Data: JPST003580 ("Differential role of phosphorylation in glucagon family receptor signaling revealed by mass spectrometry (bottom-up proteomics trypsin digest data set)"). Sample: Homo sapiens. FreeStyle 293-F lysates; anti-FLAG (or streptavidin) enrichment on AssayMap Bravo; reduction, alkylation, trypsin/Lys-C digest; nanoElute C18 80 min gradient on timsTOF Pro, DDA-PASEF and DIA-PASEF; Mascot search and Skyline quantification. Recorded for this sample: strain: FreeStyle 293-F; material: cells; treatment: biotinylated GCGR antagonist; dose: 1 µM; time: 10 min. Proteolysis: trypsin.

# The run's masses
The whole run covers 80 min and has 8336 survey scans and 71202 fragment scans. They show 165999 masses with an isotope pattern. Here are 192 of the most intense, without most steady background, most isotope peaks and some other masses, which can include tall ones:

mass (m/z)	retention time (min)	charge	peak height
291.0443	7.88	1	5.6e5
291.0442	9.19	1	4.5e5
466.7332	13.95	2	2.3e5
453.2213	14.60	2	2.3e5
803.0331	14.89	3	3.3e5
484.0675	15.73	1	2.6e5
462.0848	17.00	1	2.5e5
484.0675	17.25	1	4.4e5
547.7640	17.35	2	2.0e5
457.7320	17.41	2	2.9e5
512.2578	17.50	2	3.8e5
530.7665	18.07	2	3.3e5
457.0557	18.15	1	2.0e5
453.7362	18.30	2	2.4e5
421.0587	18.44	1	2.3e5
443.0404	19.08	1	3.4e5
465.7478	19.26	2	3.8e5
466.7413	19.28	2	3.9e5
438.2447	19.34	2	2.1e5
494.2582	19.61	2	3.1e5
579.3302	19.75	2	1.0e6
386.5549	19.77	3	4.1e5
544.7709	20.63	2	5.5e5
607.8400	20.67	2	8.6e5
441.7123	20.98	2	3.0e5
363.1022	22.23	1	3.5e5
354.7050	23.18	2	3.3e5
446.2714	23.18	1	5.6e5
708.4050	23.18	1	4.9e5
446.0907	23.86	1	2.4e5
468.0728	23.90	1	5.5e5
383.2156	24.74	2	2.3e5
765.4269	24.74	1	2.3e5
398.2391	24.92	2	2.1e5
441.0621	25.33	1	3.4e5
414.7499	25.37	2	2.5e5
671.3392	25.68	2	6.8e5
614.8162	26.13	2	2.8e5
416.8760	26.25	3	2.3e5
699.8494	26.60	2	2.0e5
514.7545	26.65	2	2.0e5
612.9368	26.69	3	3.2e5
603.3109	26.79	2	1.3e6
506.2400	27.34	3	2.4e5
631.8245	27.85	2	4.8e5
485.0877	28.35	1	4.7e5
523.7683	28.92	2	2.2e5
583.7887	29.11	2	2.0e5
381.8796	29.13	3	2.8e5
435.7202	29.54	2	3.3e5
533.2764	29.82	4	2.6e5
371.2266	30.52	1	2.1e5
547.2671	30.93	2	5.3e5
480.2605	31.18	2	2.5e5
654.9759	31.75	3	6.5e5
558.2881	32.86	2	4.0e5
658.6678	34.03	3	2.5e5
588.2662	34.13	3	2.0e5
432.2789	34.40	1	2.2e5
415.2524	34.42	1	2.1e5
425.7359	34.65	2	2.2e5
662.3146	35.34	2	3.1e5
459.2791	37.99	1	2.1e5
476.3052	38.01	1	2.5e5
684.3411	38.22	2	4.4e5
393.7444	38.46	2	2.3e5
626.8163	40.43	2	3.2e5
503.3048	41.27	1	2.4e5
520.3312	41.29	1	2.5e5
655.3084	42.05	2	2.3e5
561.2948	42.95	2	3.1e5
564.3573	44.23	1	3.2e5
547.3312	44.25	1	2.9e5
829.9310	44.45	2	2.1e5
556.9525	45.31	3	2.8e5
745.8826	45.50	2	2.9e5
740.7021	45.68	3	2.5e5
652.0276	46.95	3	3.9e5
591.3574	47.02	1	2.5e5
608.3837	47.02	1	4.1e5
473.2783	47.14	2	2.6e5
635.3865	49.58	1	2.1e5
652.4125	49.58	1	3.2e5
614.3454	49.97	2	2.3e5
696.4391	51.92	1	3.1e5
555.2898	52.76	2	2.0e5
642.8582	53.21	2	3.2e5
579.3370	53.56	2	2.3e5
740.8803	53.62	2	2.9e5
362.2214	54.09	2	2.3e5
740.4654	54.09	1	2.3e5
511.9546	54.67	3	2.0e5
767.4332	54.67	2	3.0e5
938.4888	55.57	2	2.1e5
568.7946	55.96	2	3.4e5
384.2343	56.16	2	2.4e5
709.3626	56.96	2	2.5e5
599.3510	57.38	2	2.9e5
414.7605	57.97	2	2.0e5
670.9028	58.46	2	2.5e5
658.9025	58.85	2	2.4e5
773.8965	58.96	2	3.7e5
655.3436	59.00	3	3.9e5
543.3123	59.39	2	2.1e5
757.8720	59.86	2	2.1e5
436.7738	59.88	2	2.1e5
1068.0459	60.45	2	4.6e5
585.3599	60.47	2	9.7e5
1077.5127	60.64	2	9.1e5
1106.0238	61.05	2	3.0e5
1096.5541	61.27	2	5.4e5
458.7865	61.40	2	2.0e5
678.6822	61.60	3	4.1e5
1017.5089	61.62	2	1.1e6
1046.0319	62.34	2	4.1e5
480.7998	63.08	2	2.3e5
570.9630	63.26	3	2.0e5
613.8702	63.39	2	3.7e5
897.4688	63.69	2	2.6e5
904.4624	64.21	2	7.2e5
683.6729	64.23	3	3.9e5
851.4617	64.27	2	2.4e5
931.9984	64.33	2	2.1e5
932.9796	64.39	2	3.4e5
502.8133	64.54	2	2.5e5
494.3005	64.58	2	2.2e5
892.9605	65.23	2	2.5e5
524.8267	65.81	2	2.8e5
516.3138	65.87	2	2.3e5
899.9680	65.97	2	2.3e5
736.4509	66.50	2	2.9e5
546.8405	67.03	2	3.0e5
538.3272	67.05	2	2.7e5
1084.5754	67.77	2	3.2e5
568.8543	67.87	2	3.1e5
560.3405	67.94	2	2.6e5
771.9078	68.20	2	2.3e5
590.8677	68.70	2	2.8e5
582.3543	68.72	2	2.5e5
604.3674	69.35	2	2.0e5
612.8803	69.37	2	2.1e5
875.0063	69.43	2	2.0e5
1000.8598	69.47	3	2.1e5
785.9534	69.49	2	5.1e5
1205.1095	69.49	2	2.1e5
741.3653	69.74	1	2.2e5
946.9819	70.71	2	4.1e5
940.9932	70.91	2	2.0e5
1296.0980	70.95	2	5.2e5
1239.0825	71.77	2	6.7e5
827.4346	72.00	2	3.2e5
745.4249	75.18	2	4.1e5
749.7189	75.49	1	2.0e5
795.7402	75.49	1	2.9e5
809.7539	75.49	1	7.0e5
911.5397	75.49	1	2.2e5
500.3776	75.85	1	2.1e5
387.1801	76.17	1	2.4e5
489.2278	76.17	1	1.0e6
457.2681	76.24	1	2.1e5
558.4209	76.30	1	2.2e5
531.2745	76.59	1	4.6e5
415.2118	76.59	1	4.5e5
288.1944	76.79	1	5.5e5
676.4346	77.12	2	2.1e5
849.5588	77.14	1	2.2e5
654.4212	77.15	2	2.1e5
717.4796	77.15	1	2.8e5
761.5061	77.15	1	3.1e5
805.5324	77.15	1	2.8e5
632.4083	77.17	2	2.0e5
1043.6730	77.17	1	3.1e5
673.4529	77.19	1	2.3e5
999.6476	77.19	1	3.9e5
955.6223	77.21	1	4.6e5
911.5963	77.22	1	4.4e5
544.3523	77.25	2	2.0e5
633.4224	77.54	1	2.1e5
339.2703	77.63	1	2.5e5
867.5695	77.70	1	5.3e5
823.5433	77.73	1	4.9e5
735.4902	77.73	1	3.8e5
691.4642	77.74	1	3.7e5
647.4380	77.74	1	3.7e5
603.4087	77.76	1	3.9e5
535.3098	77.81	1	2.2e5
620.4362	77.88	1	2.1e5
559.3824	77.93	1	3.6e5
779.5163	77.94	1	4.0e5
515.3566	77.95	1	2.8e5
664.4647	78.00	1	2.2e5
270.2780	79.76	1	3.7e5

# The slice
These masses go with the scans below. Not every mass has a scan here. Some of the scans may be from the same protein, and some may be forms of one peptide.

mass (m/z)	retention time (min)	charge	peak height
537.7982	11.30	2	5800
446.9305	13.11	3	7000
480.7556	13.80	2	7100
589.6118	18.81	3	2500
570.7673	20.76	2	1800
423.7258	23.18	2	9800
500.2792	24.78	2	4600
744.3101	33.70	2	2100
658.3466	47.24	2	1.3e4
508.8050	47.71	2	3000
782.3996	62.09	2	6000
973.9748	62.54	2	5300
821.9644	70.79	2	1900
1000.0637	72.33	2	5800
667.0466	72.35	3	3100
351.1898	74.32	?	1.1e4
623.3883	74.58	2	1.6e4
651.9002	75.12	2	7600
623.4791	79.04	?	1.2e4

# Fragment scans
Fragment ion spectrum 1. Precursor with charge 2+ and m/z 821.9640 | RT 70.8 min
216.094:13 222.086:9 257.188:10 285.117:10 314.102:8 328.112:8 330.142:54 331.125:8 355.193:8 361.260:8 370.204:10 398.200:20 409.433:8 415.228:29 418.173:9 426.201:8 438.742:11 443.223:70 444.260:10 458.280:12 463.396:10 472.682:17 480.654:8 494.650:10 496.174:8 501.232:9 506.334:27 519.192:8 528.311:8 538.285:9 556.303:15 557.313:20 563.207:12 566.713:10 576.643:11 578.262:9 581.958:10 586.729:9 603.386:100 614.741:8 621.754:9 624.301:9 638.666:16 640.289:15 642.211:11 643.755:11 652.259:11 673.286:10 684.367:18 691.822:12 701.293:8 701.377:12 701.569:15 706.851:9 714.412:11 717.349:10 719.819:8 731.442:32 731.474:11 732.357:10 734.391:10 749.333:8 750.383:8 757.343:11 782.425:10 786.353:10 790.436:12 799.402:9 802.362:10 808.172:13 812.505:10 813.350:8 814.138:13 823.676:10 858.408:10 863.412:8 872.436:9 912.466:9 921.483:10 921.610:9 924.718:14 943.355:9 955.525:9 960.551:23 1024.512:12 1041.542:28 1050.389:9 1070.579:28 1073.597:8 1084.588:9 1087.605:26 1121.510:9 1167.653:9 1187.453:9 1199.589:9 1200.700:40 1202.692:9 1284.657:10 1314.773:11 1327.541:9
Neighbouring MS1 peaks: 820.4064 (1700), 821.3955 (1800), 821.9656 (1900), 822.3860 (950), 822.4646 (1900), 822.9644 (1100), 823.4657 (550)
Peak assignments: 506.334 (y4), 603.386 (y5), 731.442 (y6), 1087.605 (y9), 1200.700 (y10), 714.412 (y12^2), 216.094 (b2), 330.142 (b3), 443.223 (b4), 556.303 (b5), 684.367 (b6), 799.402 (b7), 912.466 (b8), 1284.657 (b11), 1070.579 (y9-NH3), 426.201 (b4-NH3), 415.228 (a4), 528.311 (a5)
Candidates, best first:
- [+57.0215]-TGNILQDLQPFLVK	likely

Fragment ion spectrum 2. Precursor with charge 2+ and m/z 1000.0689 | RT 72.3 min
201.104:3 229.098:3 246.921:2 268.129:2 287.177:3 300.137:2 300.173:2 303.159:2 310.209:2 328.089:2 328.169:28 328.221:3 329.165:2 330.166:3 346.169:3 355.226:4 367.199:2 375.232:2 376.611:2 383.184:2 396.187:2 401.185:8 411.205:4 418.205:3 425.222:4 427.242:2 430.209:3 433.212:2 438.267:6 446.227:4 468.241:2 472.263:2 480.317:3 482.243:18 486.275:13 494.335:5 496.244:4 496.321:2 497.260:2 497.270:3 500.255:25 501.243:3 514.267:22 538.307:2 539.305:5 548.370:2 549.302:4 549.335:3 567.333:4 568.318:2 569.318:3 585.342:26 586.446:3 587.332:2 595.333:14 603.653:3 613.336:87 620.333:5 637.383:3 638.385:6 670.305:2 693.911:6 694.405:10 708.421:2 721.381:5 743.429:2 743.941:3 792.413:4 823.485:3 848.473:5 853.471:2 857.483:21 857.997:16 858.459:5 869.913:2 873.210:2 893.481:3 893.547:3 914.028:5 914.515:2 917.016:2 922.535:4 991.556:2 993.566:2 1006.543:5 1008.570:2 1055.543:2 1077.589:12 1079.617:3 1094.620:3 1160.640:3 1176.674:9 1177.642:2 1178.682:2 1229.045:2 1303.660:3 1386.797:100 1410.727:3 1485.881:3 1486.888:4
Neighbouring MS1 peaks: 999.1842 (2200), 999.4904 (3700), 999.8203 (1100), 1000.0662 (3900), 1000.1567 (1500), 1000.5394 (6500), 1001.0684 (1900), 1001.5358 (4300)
Peak assignments: 375.232 (y3), 549.302 (y5), 620.333 (y6), 721.381 (y7), 792.413 (y8), 893.481 (y9), 1006.543 (y10), 1077.589 (y11), 539.305 (y11^2), 1176.674 (y12), 1386.797 (y14), 693.911 (y14^2), 1485.881 (y15), 743.429 (y15^2), 857.483 (y17^2), 914.028 (y18^2), 514.267 (b5), 613.336 (b6), 823.485 (b8), 922.535 (b9), 993.566 (b10), 848.473 (y17-H2O^2), 595.333 (b6-H2O), 486.275 (a5), 585.342 (a6), 991.556 (p-NH3^2), 328.169 (PMV internal), 425.222 (PMVP internal), 494.335 (PIVAL internal), 538.307 (PMVPI internal), 1486.888 (y15 M+1)
Candidates, best first:
- TALPMVPIVALTATASSSIR	confident

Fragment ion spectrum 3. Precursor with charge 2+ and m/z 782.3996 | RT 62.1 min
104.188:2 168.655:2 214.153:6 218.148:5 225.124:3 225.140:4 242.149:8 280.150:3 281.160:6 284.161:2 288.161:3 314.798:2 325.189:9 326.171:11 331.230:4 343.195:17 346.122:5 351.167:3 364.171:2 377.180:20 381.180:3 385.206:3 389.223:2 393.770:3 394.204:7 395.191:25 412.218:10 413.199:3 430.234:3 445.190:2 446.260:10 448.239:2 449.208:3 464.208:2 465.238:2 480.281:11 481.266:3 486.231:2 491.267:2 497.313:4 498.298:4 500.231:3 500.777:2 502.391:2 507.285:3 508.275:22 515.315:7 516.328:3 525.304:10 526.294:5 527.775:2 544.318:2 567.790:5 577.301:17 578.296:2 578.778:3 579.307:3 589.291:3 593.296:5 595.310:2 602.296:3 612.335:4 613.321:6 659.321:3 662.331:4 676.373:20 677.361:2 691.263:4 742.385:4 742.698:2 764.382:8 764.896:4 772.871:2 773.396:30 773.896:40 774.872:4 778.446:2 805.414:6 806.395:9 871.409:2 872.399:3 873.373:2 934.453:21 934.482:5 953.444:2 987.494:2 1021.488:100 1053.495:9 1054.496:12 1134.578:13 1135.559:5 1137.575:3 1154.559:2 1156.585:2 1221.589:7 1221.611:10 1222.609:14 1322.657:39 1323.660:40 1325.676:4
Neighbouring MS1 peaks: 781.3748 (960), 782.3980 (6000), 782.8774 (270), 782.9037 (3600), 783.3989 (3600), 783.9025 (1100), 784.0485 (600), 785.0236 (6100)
Peak assignments: 218.148 (y2), 331.230 (y3), 446.260 (y4), 577.301 (y5), 676.373 (y6), 805.414 (y7), 934.453 (y8), 1021.488 (y9), 1134.578 (y10), 567.790 (y10^2), 1221.611 (y11), 1322.657 (y12), 242.149 (b2), 343.195 (b3), 430.234 (b4), 987.494 (b9), 394.204 (y7-H2O^2), 602.296 (y11-H2O^2), 225.124 (b2-NH3), 325.189 (b3-H2O), 326.171 (b3-NH3), 412.218 (b4-H2O), 413.199 (b4-NH3), 525.304 (b5-H2O), 526.294 (b5-NH3), 612.335 (b6-H2O), 613.321 (b6-NH3), 871.409 (b8-NH3), 214.153 (a2), 773.396 (p-H2O^2), 773.896 (p-NH3^2), 346.122 (SEE internal), 445.190 (SEEV internal), 1222.609 (y11 M+1), 1323.660 (y12 M+1)
Candidates, best first:
- QLTSISEEVMDLAK	confident

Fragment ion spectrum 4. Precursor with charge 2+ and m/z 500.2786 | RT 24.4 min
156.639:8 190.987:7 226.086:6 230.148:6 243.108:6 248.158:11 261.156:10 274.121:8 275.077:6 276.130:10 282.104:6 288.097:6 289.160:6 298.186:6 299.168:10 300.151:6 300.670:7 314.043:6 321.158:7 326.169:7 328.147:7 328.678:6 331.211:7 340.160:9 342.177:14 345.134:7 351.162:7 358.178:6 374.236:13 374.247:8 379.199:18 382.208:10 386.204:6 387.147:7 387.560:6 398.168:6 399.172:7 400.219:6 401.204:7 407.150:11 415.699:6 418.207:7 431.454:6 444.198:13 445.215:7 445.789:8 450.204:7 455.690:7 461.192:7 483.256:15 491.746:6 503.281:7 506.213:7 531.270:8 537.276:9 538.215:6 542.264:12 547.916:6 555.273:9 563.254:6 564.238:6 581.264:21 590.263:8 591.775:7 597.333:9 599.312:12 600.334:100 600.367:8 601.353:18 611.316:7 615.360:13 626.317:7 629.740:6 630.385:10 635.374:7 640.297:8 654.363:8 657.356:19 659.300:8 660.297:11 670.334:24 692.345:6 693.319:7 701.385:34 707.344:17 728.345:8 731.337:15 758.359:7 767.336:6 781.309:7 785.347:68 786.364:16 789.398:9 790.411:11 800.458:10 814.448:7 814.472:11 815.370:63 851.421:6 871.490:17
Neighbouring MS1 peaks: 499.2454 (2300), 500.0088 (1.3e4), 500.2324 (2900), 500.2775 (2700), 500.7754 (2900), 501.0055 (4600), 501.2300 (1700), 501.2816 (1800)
Peak assignments: 374.236 (y3), 503.281 (y4), 600.334 (y5), 300.670 (y5^2), 701.385 (y6), 814.472 (y7), 871.490 (y8), 299.168 (b3), 400.219 (b4), 626.317 (b6), 382.208 (b4-H2O)
Candidates, best first:
- [+57.0215]-AGLTPEVQK	probable

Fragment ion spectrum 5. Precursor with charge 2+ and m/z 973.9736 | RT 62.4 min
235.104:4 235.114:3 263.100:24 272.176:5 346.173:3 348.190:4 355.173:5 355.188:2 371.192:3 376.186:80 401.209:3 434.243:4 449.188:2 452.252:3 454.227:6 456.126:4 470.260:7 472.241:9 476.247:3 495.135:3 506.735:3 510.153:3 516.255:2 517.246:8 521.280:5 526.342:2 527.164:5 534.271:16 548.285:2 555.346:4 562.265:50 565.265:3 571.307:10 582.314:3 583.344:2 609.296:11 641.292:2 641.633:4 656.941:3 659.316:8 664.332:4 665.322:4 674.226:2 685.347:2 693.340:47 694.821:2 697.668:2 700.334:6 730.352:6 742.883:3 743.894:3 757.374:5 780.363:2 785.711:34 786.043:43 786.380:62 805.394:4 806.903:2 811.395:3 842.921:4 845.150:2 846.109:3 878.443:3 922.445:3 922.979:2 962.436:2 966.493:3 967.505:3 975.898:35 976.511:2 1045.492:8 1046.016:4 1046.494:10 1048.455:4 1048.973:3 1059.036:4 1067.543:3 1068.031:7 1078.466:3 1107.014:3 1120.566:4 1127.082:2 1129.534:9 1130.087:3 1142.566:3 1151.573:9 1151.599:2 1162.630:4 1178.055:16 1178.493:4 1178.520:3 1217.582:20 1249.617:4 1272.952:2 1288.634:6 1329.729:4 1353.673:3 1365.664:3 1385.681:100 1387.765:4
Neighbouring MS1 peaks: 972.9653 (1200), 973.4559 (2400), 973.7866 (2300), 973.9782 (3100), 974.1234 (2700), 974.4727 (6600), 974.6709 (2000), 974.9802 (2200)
Peak assignments: 521.280 (y4), 1217.582 (y10), 609.296 (y10^2), 1385.681 (y12), 693.340 (y12^2), 786.380 (y13^2), 842.921 (y14^2), 263.100 (b2), 376.186 (b3), 562.265 (b4), 659.316 (b5), 730.352 (b6), 235.104 (a2), 348.190 (a3), 534.271 (a4), 355.173 (WPA internal)
Candidates, best first:
- DFLWPAPNEEQVTC[+57.0215]LK	probable

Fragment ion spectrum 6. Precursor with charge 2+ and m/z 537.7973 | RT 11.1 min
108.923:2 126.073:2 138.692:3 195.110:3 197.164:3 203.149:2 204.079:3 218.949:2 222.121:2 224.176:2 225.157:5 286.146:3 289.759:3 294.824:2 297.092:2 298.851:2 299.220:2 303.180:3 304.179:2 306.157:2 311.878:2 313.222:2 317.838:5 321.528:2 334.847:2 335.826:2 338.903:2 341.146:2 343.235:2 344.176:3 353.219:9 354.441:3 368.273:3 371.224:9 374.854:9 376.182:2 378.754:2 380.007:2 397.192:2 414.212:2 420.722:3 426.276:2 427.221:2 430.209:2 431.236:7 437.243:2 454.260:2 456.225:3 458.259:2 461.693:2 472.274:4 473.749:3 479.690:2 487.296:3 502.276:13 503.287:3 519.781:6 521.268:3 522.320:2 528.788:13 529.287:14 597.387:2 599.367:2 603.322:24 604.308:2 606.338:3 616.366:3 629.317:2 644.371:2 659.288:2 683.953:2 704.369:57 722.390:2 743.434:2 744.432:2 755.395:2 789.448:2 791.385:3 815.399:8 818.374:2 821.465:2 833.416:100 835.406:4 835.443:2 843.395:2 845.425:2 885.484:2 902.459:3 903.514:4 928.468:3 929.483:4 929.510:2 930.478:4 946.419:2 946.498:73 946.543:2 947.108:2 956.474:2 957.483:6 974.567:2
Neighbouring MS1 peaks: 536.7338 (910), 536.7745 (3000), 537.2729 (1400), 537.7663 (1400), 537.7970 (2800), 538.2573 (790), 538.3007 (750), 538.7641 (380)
Peak assignments: 303.180 (y2), 431.236 (y3), 502.276 (y4), 603.322 (y5), 704.369 (y6), 833.416 (y7), 946.498 (y8), 473.749 (y8^2), 371.224 (b3), 472.274 (b4), 644.371 (b6), 286.146 (y2-NH3), 414.212 (y3-NH3), 344.176 (y6-NH3^2), 815.399 (y7-H2O), 928.468 (y8-H2O), 929.483 (y8-NH3), 224.176 (b2-H2O), 225.157 (b2-NH3), 353.219 (b3-H2O), 454.260 (b4-H2O), 755.395 (b7-NH3), 343.235 (a3), 616.366 (a6), 528.788 (p-H2O^2), 529.287 (p-NH3^2)
Candidates, best first:
- KLETTAQQR	confident

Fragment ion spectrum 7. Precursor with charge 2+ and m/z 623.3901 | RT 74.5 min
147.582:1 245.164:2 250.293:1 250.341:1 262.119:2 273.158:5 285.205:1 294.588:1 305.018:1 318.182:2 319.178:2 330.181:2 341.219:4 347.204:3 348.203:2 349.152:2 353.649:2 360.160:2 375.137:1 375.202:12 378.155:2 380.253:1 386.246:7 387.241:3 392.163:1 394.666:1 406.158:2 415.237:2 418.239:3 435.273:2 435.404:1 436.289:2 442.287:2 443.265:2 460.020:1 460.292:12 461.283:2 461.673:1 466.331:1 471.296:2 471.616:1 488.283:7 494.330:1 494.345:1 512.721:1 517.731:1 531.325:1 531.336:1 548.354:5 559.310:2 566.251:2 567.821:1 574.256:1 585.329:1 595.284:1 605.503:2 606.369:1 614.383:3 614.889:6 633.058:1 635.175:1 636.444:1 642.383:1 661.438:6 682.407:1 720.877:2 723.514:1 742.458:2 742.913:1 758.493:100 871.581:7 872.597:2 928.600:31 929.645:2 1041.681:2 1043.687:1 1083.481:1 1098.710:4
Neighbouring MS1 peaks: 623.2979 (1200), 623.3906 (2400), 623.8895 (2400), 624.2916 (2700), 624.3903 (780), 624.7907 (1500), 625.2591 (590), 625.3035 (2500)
Peak assignments: 435.273 (y3), 548.354 (y4), 661.438 (y5), 758.493 (y6), 871.581 (y7), 436.289 (y7^2), 928.600 (y8), 1041.681 (y9), 1098.710 (y10), 318.182 (b3), 375.202 (b4), 488.283 (b5), 585.329 (b6), 418.239 (y3-NH3), 531.325 (y4-NH3), 460.292 (a5), 614.383 (p-H2O^2), 341.219 (GIGL internal), 471.296 (PILF internal)
Candidates, best first:
- FGIGLPILFLR	confident

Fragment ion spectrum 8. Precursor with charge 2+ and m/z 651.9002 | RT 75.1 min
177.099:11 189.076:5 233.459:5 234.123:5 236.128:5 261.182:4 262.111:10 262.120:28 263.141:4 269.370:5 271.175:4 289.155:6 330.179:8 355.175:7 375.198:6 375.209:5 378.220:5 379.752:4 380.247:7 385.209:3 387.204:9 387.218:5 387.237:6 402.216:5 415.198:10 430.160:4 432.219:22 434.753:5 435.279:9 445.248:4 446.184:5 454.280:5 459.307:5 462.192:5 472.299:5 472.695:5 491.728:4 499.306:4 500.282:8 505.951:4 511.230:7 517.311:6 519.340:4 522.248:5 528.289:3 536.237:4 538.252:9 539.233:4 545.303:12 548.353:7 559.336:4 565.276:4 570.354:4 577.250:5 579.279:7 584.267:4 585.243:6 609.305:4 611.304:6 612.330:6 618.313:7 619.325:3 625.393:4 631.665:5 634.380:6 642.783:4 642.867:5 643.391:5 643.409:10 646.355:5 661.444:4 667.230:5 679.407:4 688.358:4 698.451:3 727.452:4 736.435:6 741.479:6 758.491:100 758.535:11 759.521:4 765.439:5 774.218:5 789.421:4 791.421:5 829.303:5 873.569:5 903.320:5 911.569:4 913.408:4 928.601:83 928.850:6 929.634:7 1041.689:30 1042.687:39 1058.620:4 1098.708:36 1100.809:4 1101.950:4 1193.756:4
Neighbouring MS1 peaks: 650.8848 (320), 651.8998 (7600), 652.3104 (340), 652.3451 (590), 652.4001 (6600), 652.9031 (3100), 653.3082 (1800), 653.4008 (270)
Compared with scan 7, this peptide measures about 57.02 Da heavier. Shared peaks include scan 7's y3, y4, y5, y6, y8, y9 and y10. Shifted by that mass: scan 7's b3 to 375.198, b4 to 432.219, b5 to 545.303.
Peak assignments: 435.279 (y3), 548.353 (y4), 661.444 (y5), 758.491 (y6), 379.752 (y6^2), 928.601 (y8), 1041.689 (y9), 1098.708 (y10), 262.120 (b2), 375.198 (b3), 432.219 (b4), 545.303 (b5), 271.175 (y2-NH3), 741.479 (y6-NH3), 911.569 (y8-NH3), 177.099 (a1), 234.123 (a2), 643.391 (p-NH3^2)
Candidates, best first:
- [+57.0215]-FGIGLPILFLR	probable

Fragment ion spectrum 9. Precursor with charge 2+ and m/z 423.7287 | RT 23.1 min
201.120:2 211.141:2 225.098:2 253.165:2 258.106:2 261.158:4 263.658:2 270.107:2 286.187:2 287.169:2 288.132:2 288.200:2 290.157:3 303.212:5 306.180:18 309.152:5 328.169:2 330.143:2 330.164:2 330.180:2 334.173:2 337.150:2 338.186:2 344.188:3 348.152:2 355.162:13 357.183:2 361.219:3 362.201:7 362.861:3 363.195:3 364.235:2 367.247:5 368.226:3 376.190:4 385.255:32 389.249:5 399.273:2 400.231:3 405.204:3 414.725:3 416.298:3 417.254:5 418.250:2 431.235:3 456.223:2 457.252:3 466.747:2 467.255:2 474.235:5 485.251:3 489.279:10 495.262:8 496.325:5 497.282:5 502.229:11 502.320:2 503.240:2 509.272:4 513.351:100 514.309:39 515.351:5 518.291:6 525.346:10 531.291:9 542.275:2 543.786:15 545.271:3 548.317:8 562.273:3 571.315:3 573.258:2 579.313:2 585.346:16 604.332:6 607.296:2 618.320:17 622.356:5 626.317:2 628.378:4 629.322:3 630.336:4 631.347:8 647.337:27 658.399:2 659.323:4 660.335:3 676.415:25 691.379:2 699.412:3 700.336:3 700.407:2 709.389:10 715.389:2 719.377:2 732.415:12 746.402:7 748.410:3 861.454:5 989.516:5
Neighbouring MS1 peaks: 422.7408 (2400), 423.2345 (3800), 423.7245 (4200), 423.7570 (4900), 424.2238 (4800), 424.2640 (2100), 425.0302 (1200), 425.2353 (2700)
Peak assignments: 362.201 (y4), 509.272 (y5), 622.356 (y6), 709.389 (y7), 225.098 (b2), 338.186 (b3), 485.251 (b4), 542.275 (b5), 700.336 (b7), 287.169 (y3-H2O), 691.379 (y7-H2O), 414.725 (p-H2O^2)
Candidates, best first:
- HSLFGTGK	probable

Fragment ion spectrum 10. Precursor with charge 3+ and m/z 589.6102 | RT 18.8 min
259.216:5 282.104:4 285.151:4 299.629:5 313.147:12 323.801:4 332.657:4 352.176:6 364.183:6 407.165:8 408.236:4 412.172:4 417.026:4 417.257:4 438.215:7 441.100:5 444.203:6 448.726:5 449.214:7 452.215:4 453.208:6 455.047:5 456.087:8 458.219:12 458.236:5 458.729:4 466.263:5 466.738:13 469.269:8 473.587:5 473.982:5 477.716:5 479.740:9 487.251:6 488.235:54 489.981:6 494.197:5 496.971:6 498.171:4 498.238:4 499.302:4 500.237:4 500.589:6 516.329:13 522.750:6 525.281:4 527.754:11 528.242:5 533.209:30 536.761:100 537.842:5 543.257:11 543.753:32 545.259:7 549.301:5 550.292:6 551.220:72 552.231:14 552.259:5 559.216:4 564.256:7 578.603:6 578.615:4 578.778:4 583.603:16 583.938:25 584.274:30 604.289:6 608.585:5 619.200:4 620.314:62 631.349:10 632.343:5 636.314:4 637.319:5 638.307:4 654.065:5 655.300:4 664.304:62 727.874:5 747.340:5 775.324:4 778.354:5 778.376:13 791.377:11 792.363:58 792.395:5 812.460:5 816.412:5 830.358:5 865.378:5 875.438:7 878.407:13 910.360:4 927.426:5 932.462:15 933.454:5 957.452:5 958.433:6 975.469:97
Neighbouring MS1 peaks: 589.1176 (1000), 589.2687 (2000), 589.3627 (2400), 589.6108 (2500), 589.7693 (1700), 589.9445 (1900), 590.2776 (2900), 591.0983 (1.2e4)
Peak assignments: 417.257 (y3), 516.329 (y4), 631.349 (y5), 791.377 (y6), 878.407 (y7), 975.469 (y8), 488.235 (y8^2), 552.259 (y9^2), 637.319 (y11^2), 407.165 (b4), 494.197 (b5), 551.220 (b6), 664.304 (b7), 332.657 (b7^2), 792.363 (b8), 499.302 (y4-NH3), 957.452 (y8-H2O), 543.257 (y9-H2O^2), 543.753 (y9-NH3^2), 778.354 (y14-NH3^2), 533.209 (b6-H2O), 775.324 (b8-NH3), 958.433 (b10-H2O), 636.314 (a7), 583.603 (p-H2O^3), 583.938 (p-NH3^3), 559.216 (PSC[+57.0215]DV internal), 584.274 (p-NH3^3 M+1)
Candidates, best first:
- HGPDSGLQPSC[+57.0215]DVNKR	confident

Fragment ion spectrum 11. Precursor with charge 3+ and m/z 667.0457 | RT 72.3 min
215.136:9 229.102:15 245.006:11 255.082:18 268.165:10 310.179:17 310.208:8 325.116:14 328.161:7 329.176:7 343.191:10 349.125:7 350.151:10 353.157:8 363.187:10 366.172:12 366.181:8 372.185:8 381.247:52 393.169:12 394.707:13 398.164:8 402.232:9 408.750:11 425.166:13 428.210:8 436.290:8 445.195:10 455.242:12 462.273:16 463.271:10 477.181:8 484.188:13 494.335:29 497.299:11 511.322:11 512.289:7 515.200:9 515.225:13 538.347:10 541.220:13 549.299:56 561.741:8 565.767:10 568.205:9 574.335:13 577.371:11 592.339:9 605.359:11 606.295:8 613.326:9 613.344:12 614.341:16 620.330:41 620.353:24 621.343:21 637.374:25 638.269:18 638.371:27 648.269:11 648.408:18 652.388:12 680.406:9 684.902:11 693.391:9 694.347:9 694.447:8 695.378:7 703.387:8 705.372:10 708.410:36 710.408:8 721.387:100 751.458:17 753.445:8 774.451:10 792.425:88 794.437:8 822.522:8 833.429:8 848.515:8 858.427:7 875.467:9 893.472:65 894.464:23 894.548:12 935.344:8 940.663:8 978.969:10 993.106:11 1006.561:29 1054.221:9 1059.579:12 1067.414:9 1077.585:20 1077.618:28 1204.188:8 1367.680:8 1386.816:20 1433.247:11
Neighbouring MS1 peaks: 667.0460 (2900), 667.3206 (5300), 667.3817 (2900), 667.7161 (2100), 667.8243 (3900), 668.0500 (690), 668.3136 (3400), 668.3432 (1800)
Same neutral mass as scan 2, in a different charge state and at about the same time. The peaks in common include scan 2's y5, y6, y7, y8, y9, y10, y11 and y14.
Peak assignments: 462.273 (y4), 549.299 (y5), 620.330 (y6), 721.387 (y7), 792.425 (y8), 893.472 (y9), 1006.561 (y10), 1077.585 (y11), 1386.816 (y14), 613.344 (b6), 703.387 (y7-H2O), 875.467 (y9-H2O), 1059.579 (y11-H2O), 684.902 (y14-H2O^2), 268.165 (b3-H2O), 494.335 (PIVAL internal), 637.374 (PMVPIV internal)
Candidates, best first:
- TALPMVPIVALTATASSSIR	probable

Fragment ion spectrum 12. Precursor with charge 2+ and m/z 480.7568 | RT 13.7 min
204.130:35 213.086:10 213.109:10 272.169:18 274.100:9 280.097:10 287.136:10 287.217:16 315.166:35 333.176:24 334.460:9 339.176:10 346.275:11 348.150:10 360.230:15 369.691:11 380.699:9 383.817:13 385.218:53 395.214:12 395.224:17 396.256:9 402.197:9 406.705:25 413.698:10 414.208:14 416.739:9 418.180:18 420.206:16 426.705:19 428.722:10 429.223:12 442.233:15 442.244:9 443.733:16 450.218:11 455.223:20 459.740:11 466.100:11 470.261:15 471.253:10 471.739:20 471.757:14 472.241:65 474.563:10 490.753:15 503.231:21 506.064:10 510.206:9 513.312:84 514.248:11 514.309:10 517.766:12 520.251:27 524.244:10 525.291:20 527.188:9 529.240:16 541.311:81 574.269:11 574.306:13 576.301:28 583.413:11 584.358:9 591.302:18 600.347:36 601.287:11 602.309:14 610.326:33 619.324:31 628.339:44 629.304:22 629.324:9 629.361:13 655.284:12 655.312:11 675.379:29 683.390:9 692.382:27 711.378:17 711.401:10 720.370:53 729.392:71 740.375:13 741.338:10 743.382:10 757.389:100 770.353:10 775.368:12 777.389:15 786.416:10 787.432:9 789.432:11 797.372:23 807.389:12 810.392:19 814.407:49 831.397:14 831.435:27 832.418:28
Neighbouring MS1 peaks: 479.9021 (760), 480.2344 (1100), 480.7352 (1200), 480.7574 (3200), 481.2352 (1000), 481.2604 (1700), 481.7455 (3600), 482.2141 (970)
Peak assignments: 204.130 (y2), 333.176 (y3), 420.206 (y4), 576.301 (y6), 385.218 (b3), 442.244 (b4), 541.311 (b5), 628.339 (b6), 757.389 (b7), 814.407 (b8), 315.166 (y3-H2O), 402.197 (y4-H2O), 213.109 (b4-NH3^2), 610.326 (b6-H2O), 797.372 (b8-NH3), 513.312 (a5), 600.347 (a6), 729.392 (a7), 471.757 (p-H2O^2), 472.241 (p-NH3^2)
Candidates, best first:
- RIDGVSEGK	confident

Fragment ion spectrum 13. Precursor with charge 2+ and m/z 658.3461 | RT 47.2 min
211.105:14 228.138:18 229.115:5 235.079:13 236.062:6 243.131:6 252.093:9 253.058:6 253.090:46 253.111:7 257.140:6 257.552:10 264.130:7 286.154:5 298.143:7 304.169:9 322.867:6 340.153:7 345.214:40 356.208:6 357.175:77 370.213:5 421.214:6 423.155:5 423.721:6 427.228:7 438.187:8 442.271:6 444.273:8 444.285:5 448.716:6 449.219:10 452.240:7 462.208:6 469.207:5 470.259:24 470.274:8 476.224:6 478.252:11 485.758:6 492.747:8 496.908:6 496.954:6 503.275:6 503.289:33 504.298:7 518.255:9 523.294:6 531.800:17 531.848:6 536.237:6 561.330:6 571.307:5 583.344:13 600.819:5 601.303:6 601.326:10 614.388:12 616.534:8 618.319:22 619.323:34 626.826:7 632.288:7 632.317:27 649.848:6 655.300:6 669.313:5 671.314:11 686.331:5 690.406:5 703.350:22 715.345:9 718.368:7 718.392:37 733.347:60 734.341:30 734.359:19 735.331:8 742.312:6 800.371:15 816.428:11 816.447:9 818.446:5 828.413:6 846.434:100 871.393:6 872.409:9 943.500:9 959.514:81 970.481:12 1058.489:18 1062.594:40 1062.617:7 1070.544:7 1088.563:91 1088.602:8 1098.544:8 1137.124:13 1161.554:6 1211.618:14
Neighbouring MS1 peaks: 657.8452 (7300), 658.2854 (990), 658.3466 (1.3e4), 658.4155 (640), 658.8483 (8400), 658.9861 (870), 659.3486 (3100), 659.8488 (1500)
Peak assignments: 503.289 (y4), 618.319 (y5), 733.347 (y6), 846.434 (y7), 423.721 (y7^2), 959.514 (y8), 1088.563 (y9), 601.326 (y10^2), 228.138 (b2), 357.175 (b3), 470.259 (b4), 583.344 (b5), 286.154 (y2-NH3), 601.303 (y5-NH3), 715.345 (y6-H2O), 828.413 (y7-H2O), 1070.544 (y9-H2O), 211.105 (b2-NH3), 340.153 (b3-NH3)
Candidates, best first:
- NLEILDDTVQR	confident
Likely interfering peptide: DHPFGFVAVPTK/2 at m/z 657.84, with 345.214 (y3), 614.388 (y6), 800.371 (b7), 970.481 (b9), 1062.594 (y10)

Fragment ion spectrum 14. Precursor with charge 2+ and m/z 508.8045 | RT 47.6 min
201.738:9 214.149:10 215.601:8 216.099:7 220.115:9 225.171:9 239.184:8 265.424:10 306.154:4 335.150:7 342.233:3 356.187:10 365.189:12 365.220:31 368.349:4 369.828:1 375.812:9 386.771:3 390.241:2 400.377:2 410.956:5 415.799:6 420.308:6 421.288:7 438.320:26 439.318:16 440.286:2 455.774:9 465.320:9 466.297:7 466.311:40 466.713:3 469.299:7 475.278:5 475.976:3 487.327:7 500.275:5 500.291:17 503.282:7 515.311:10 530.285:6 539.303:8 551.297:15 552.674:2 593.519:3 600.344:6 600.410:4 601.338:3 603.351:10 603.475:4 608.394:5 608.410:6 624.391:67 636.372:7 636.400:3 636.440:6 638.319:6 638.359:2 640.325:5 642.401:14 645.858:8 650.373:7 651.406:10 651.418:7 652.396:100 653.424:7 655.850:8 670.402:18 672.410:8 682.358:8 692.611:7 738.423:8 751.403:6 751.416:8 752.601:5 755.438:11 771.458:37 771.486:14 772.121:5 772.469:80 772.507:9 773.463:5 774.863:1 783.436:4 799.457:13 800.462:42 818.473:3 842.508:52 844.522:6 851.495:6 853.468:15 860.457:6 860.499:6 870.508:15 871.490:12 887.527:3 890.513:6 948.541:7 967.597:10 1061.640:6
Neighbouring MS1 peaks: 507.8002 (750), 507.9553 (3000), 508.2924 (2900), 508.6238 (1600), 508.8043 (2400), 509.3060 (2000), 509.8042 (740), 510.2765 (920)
Peak assignments: 365.220 (y3), 551.297 (y4), 650.373 (y5), 860.499 (y7), 466.311 (b4), 652.396 (b5), 799.457 (b6), 870.508 (b7), 853.468 (b7-NH3), 438.320 (a4), 842.508 (a7), 500.291 (p-NH3^2)
Candidates, best first:
- RLPVWFAK	confident

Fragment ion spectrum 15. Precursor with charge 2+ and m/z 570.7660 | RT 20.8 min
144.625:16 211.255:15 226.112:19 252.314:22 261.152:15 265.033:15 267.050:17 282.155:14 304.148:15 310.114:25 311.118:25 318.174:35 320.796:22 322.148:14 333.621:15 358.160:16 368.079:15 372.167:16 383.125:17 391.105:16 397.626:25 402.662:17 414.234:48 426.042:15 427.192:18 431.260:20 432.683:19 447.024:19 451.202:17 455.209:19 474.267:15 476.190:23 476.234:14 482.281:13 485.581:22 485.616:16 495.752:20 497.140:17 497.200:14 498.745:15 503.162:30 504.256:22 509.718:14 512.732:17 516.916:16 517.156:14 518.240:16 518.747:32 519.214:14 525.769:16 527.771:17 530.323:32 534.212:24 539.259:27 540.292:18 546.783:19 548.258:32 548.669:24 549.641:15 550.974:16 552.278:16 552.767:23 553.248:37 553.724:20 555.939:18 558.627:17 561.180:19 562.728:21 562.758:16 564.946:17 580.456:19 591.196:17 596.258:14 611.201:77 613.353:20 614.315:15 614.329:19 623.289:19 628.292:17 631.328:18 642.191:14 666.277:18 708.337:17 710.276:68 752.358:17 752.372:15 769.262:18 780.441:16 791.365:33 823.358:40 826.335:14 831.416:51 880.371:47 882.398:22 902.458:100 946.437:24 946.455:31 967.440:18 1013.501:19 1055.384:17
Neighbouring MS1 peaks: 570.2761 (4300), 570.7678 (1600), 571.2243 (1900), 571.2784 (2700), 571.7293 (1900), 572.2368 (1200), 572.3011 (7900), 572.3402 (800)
Peak assignments: 261.152 (y2), 318.174 (y3), 431.260 (y4), 530.323 (y5), 831.416 (y8), 946.455 (y9), 310.114 (b2), 611.201 (b5), 710.276 (b6), 823.358 (b7), 880.371 (b8), 414.234 (y4-NH3)
Candidates, best first:
- [+57.0215]-HDGEDVLGNK	possible
- H[+57.0215]DGEDVLGNK	unlikely
These differ only in where the modification sits.

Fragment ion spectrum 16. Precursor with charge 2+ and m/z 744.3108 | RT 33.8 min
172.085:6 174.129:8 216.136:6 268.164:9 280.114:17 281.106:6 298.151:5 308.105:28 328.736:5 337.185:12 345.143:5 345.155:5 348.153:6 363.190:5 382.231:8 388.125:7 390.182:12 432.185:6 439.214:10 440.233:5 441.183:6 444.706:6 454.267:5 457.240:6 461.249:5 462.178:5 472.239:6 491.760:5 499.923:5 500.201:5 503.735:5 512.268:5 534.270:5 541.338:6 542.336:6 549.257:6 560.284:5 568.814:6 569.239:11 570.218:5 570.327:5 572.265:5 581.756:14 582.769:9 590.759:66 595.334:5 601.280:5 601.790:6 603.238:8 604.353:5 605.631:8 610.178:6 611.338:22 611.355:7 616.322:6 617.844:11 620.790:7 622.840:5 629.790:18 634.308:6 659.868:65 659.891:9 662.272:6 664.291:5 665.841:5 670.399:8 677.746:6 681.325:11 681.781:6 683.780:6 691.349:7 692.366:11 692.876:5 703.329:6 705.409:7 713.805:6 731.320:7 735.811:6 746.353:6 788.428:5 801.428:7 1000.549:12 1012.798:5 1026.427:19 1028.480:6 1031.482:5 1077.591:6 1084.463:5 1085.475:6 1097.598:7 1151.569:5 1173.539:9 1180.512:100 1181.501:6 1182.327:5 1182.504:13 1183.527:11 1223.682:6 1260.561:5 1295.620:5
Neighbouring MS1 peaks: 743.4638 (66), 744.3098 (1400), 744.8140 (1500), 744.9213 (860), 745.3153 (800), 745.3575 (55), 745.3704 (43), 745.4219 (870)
Peak assignments: 681.325 (y6), 1026.427 (y9), 1180.512 (y11), 590.759 (y11^2), 664.291 (y12^2), 308.105 (b2), 462.178 (b4), 216.136 (y2-H2O), 581.756 (y11-H2O^2), 280.114 (a2)
Candidates, best first:
- C[+57.0215]FPGSEEIC[+57.0215]SSSK	probable

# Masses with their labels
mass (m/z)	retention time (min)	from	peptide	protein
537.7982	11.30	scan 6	KLETTAQQR	WRN
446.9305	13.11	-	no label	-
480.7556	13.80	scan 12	RIDGVSEGK	WRN
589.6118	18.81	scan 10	HGPDSGLQPSC[+57.0215]DVNKR	WRN
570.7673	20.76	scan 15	[+57.0215]-HDGEDVLGNK (site uncertain)	WRN
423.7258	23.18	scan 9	HSLFGTGK	WRN
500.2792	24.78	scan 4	[+57.0215]-AGLTPEVQK	WRN
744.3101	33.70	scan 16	C[+57.0215]FPGSEEIC[+57.0215]SSSK	WRN
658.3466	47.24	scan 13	NLEILDDTVQR	WRN
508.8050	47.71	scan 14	RLPVWFAK	WRN
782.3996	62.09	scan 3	QLTSISEEVMDLAK	WRN
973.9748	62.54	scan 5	DFLWPAPNEEQVTC[+57.0215]LK	WRN
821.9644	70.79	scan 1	[+57.0215]-TGNILQDLQPFLVK (uncertain)	WRN, if the peptide is right
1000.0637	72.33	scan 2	TALPMVPIVALTATASSSIR	WRN
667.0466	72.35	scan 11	TALPMVPIVALTATASSSIR	WRN
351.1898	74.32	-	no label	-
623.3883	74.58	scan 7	FGIGLPILFLR	WRN
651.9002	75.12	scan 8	[+57.0215]-FGIGLPILFLR	WRN
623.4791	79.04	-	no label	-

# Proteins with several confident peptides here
- Scans 2, 3, 4, 5, 6, 7, 8, 9, 10, 11, 12, 13, 14, 15 and 16: 13 peptides of Bifunctional 3'-5' exonuclease/ATP-dependent helicase WRN (WRN, Q14191). These scans cover residues 5-13, 226-236, 253-266, 357-366, 526-541, 692-711, 977-987, 1001-1008, 1200-1208, 1306-1314, 1357-1372, 1374-1386 and 1406-1413 of its 1432 residues. Scan 1 may belong here too.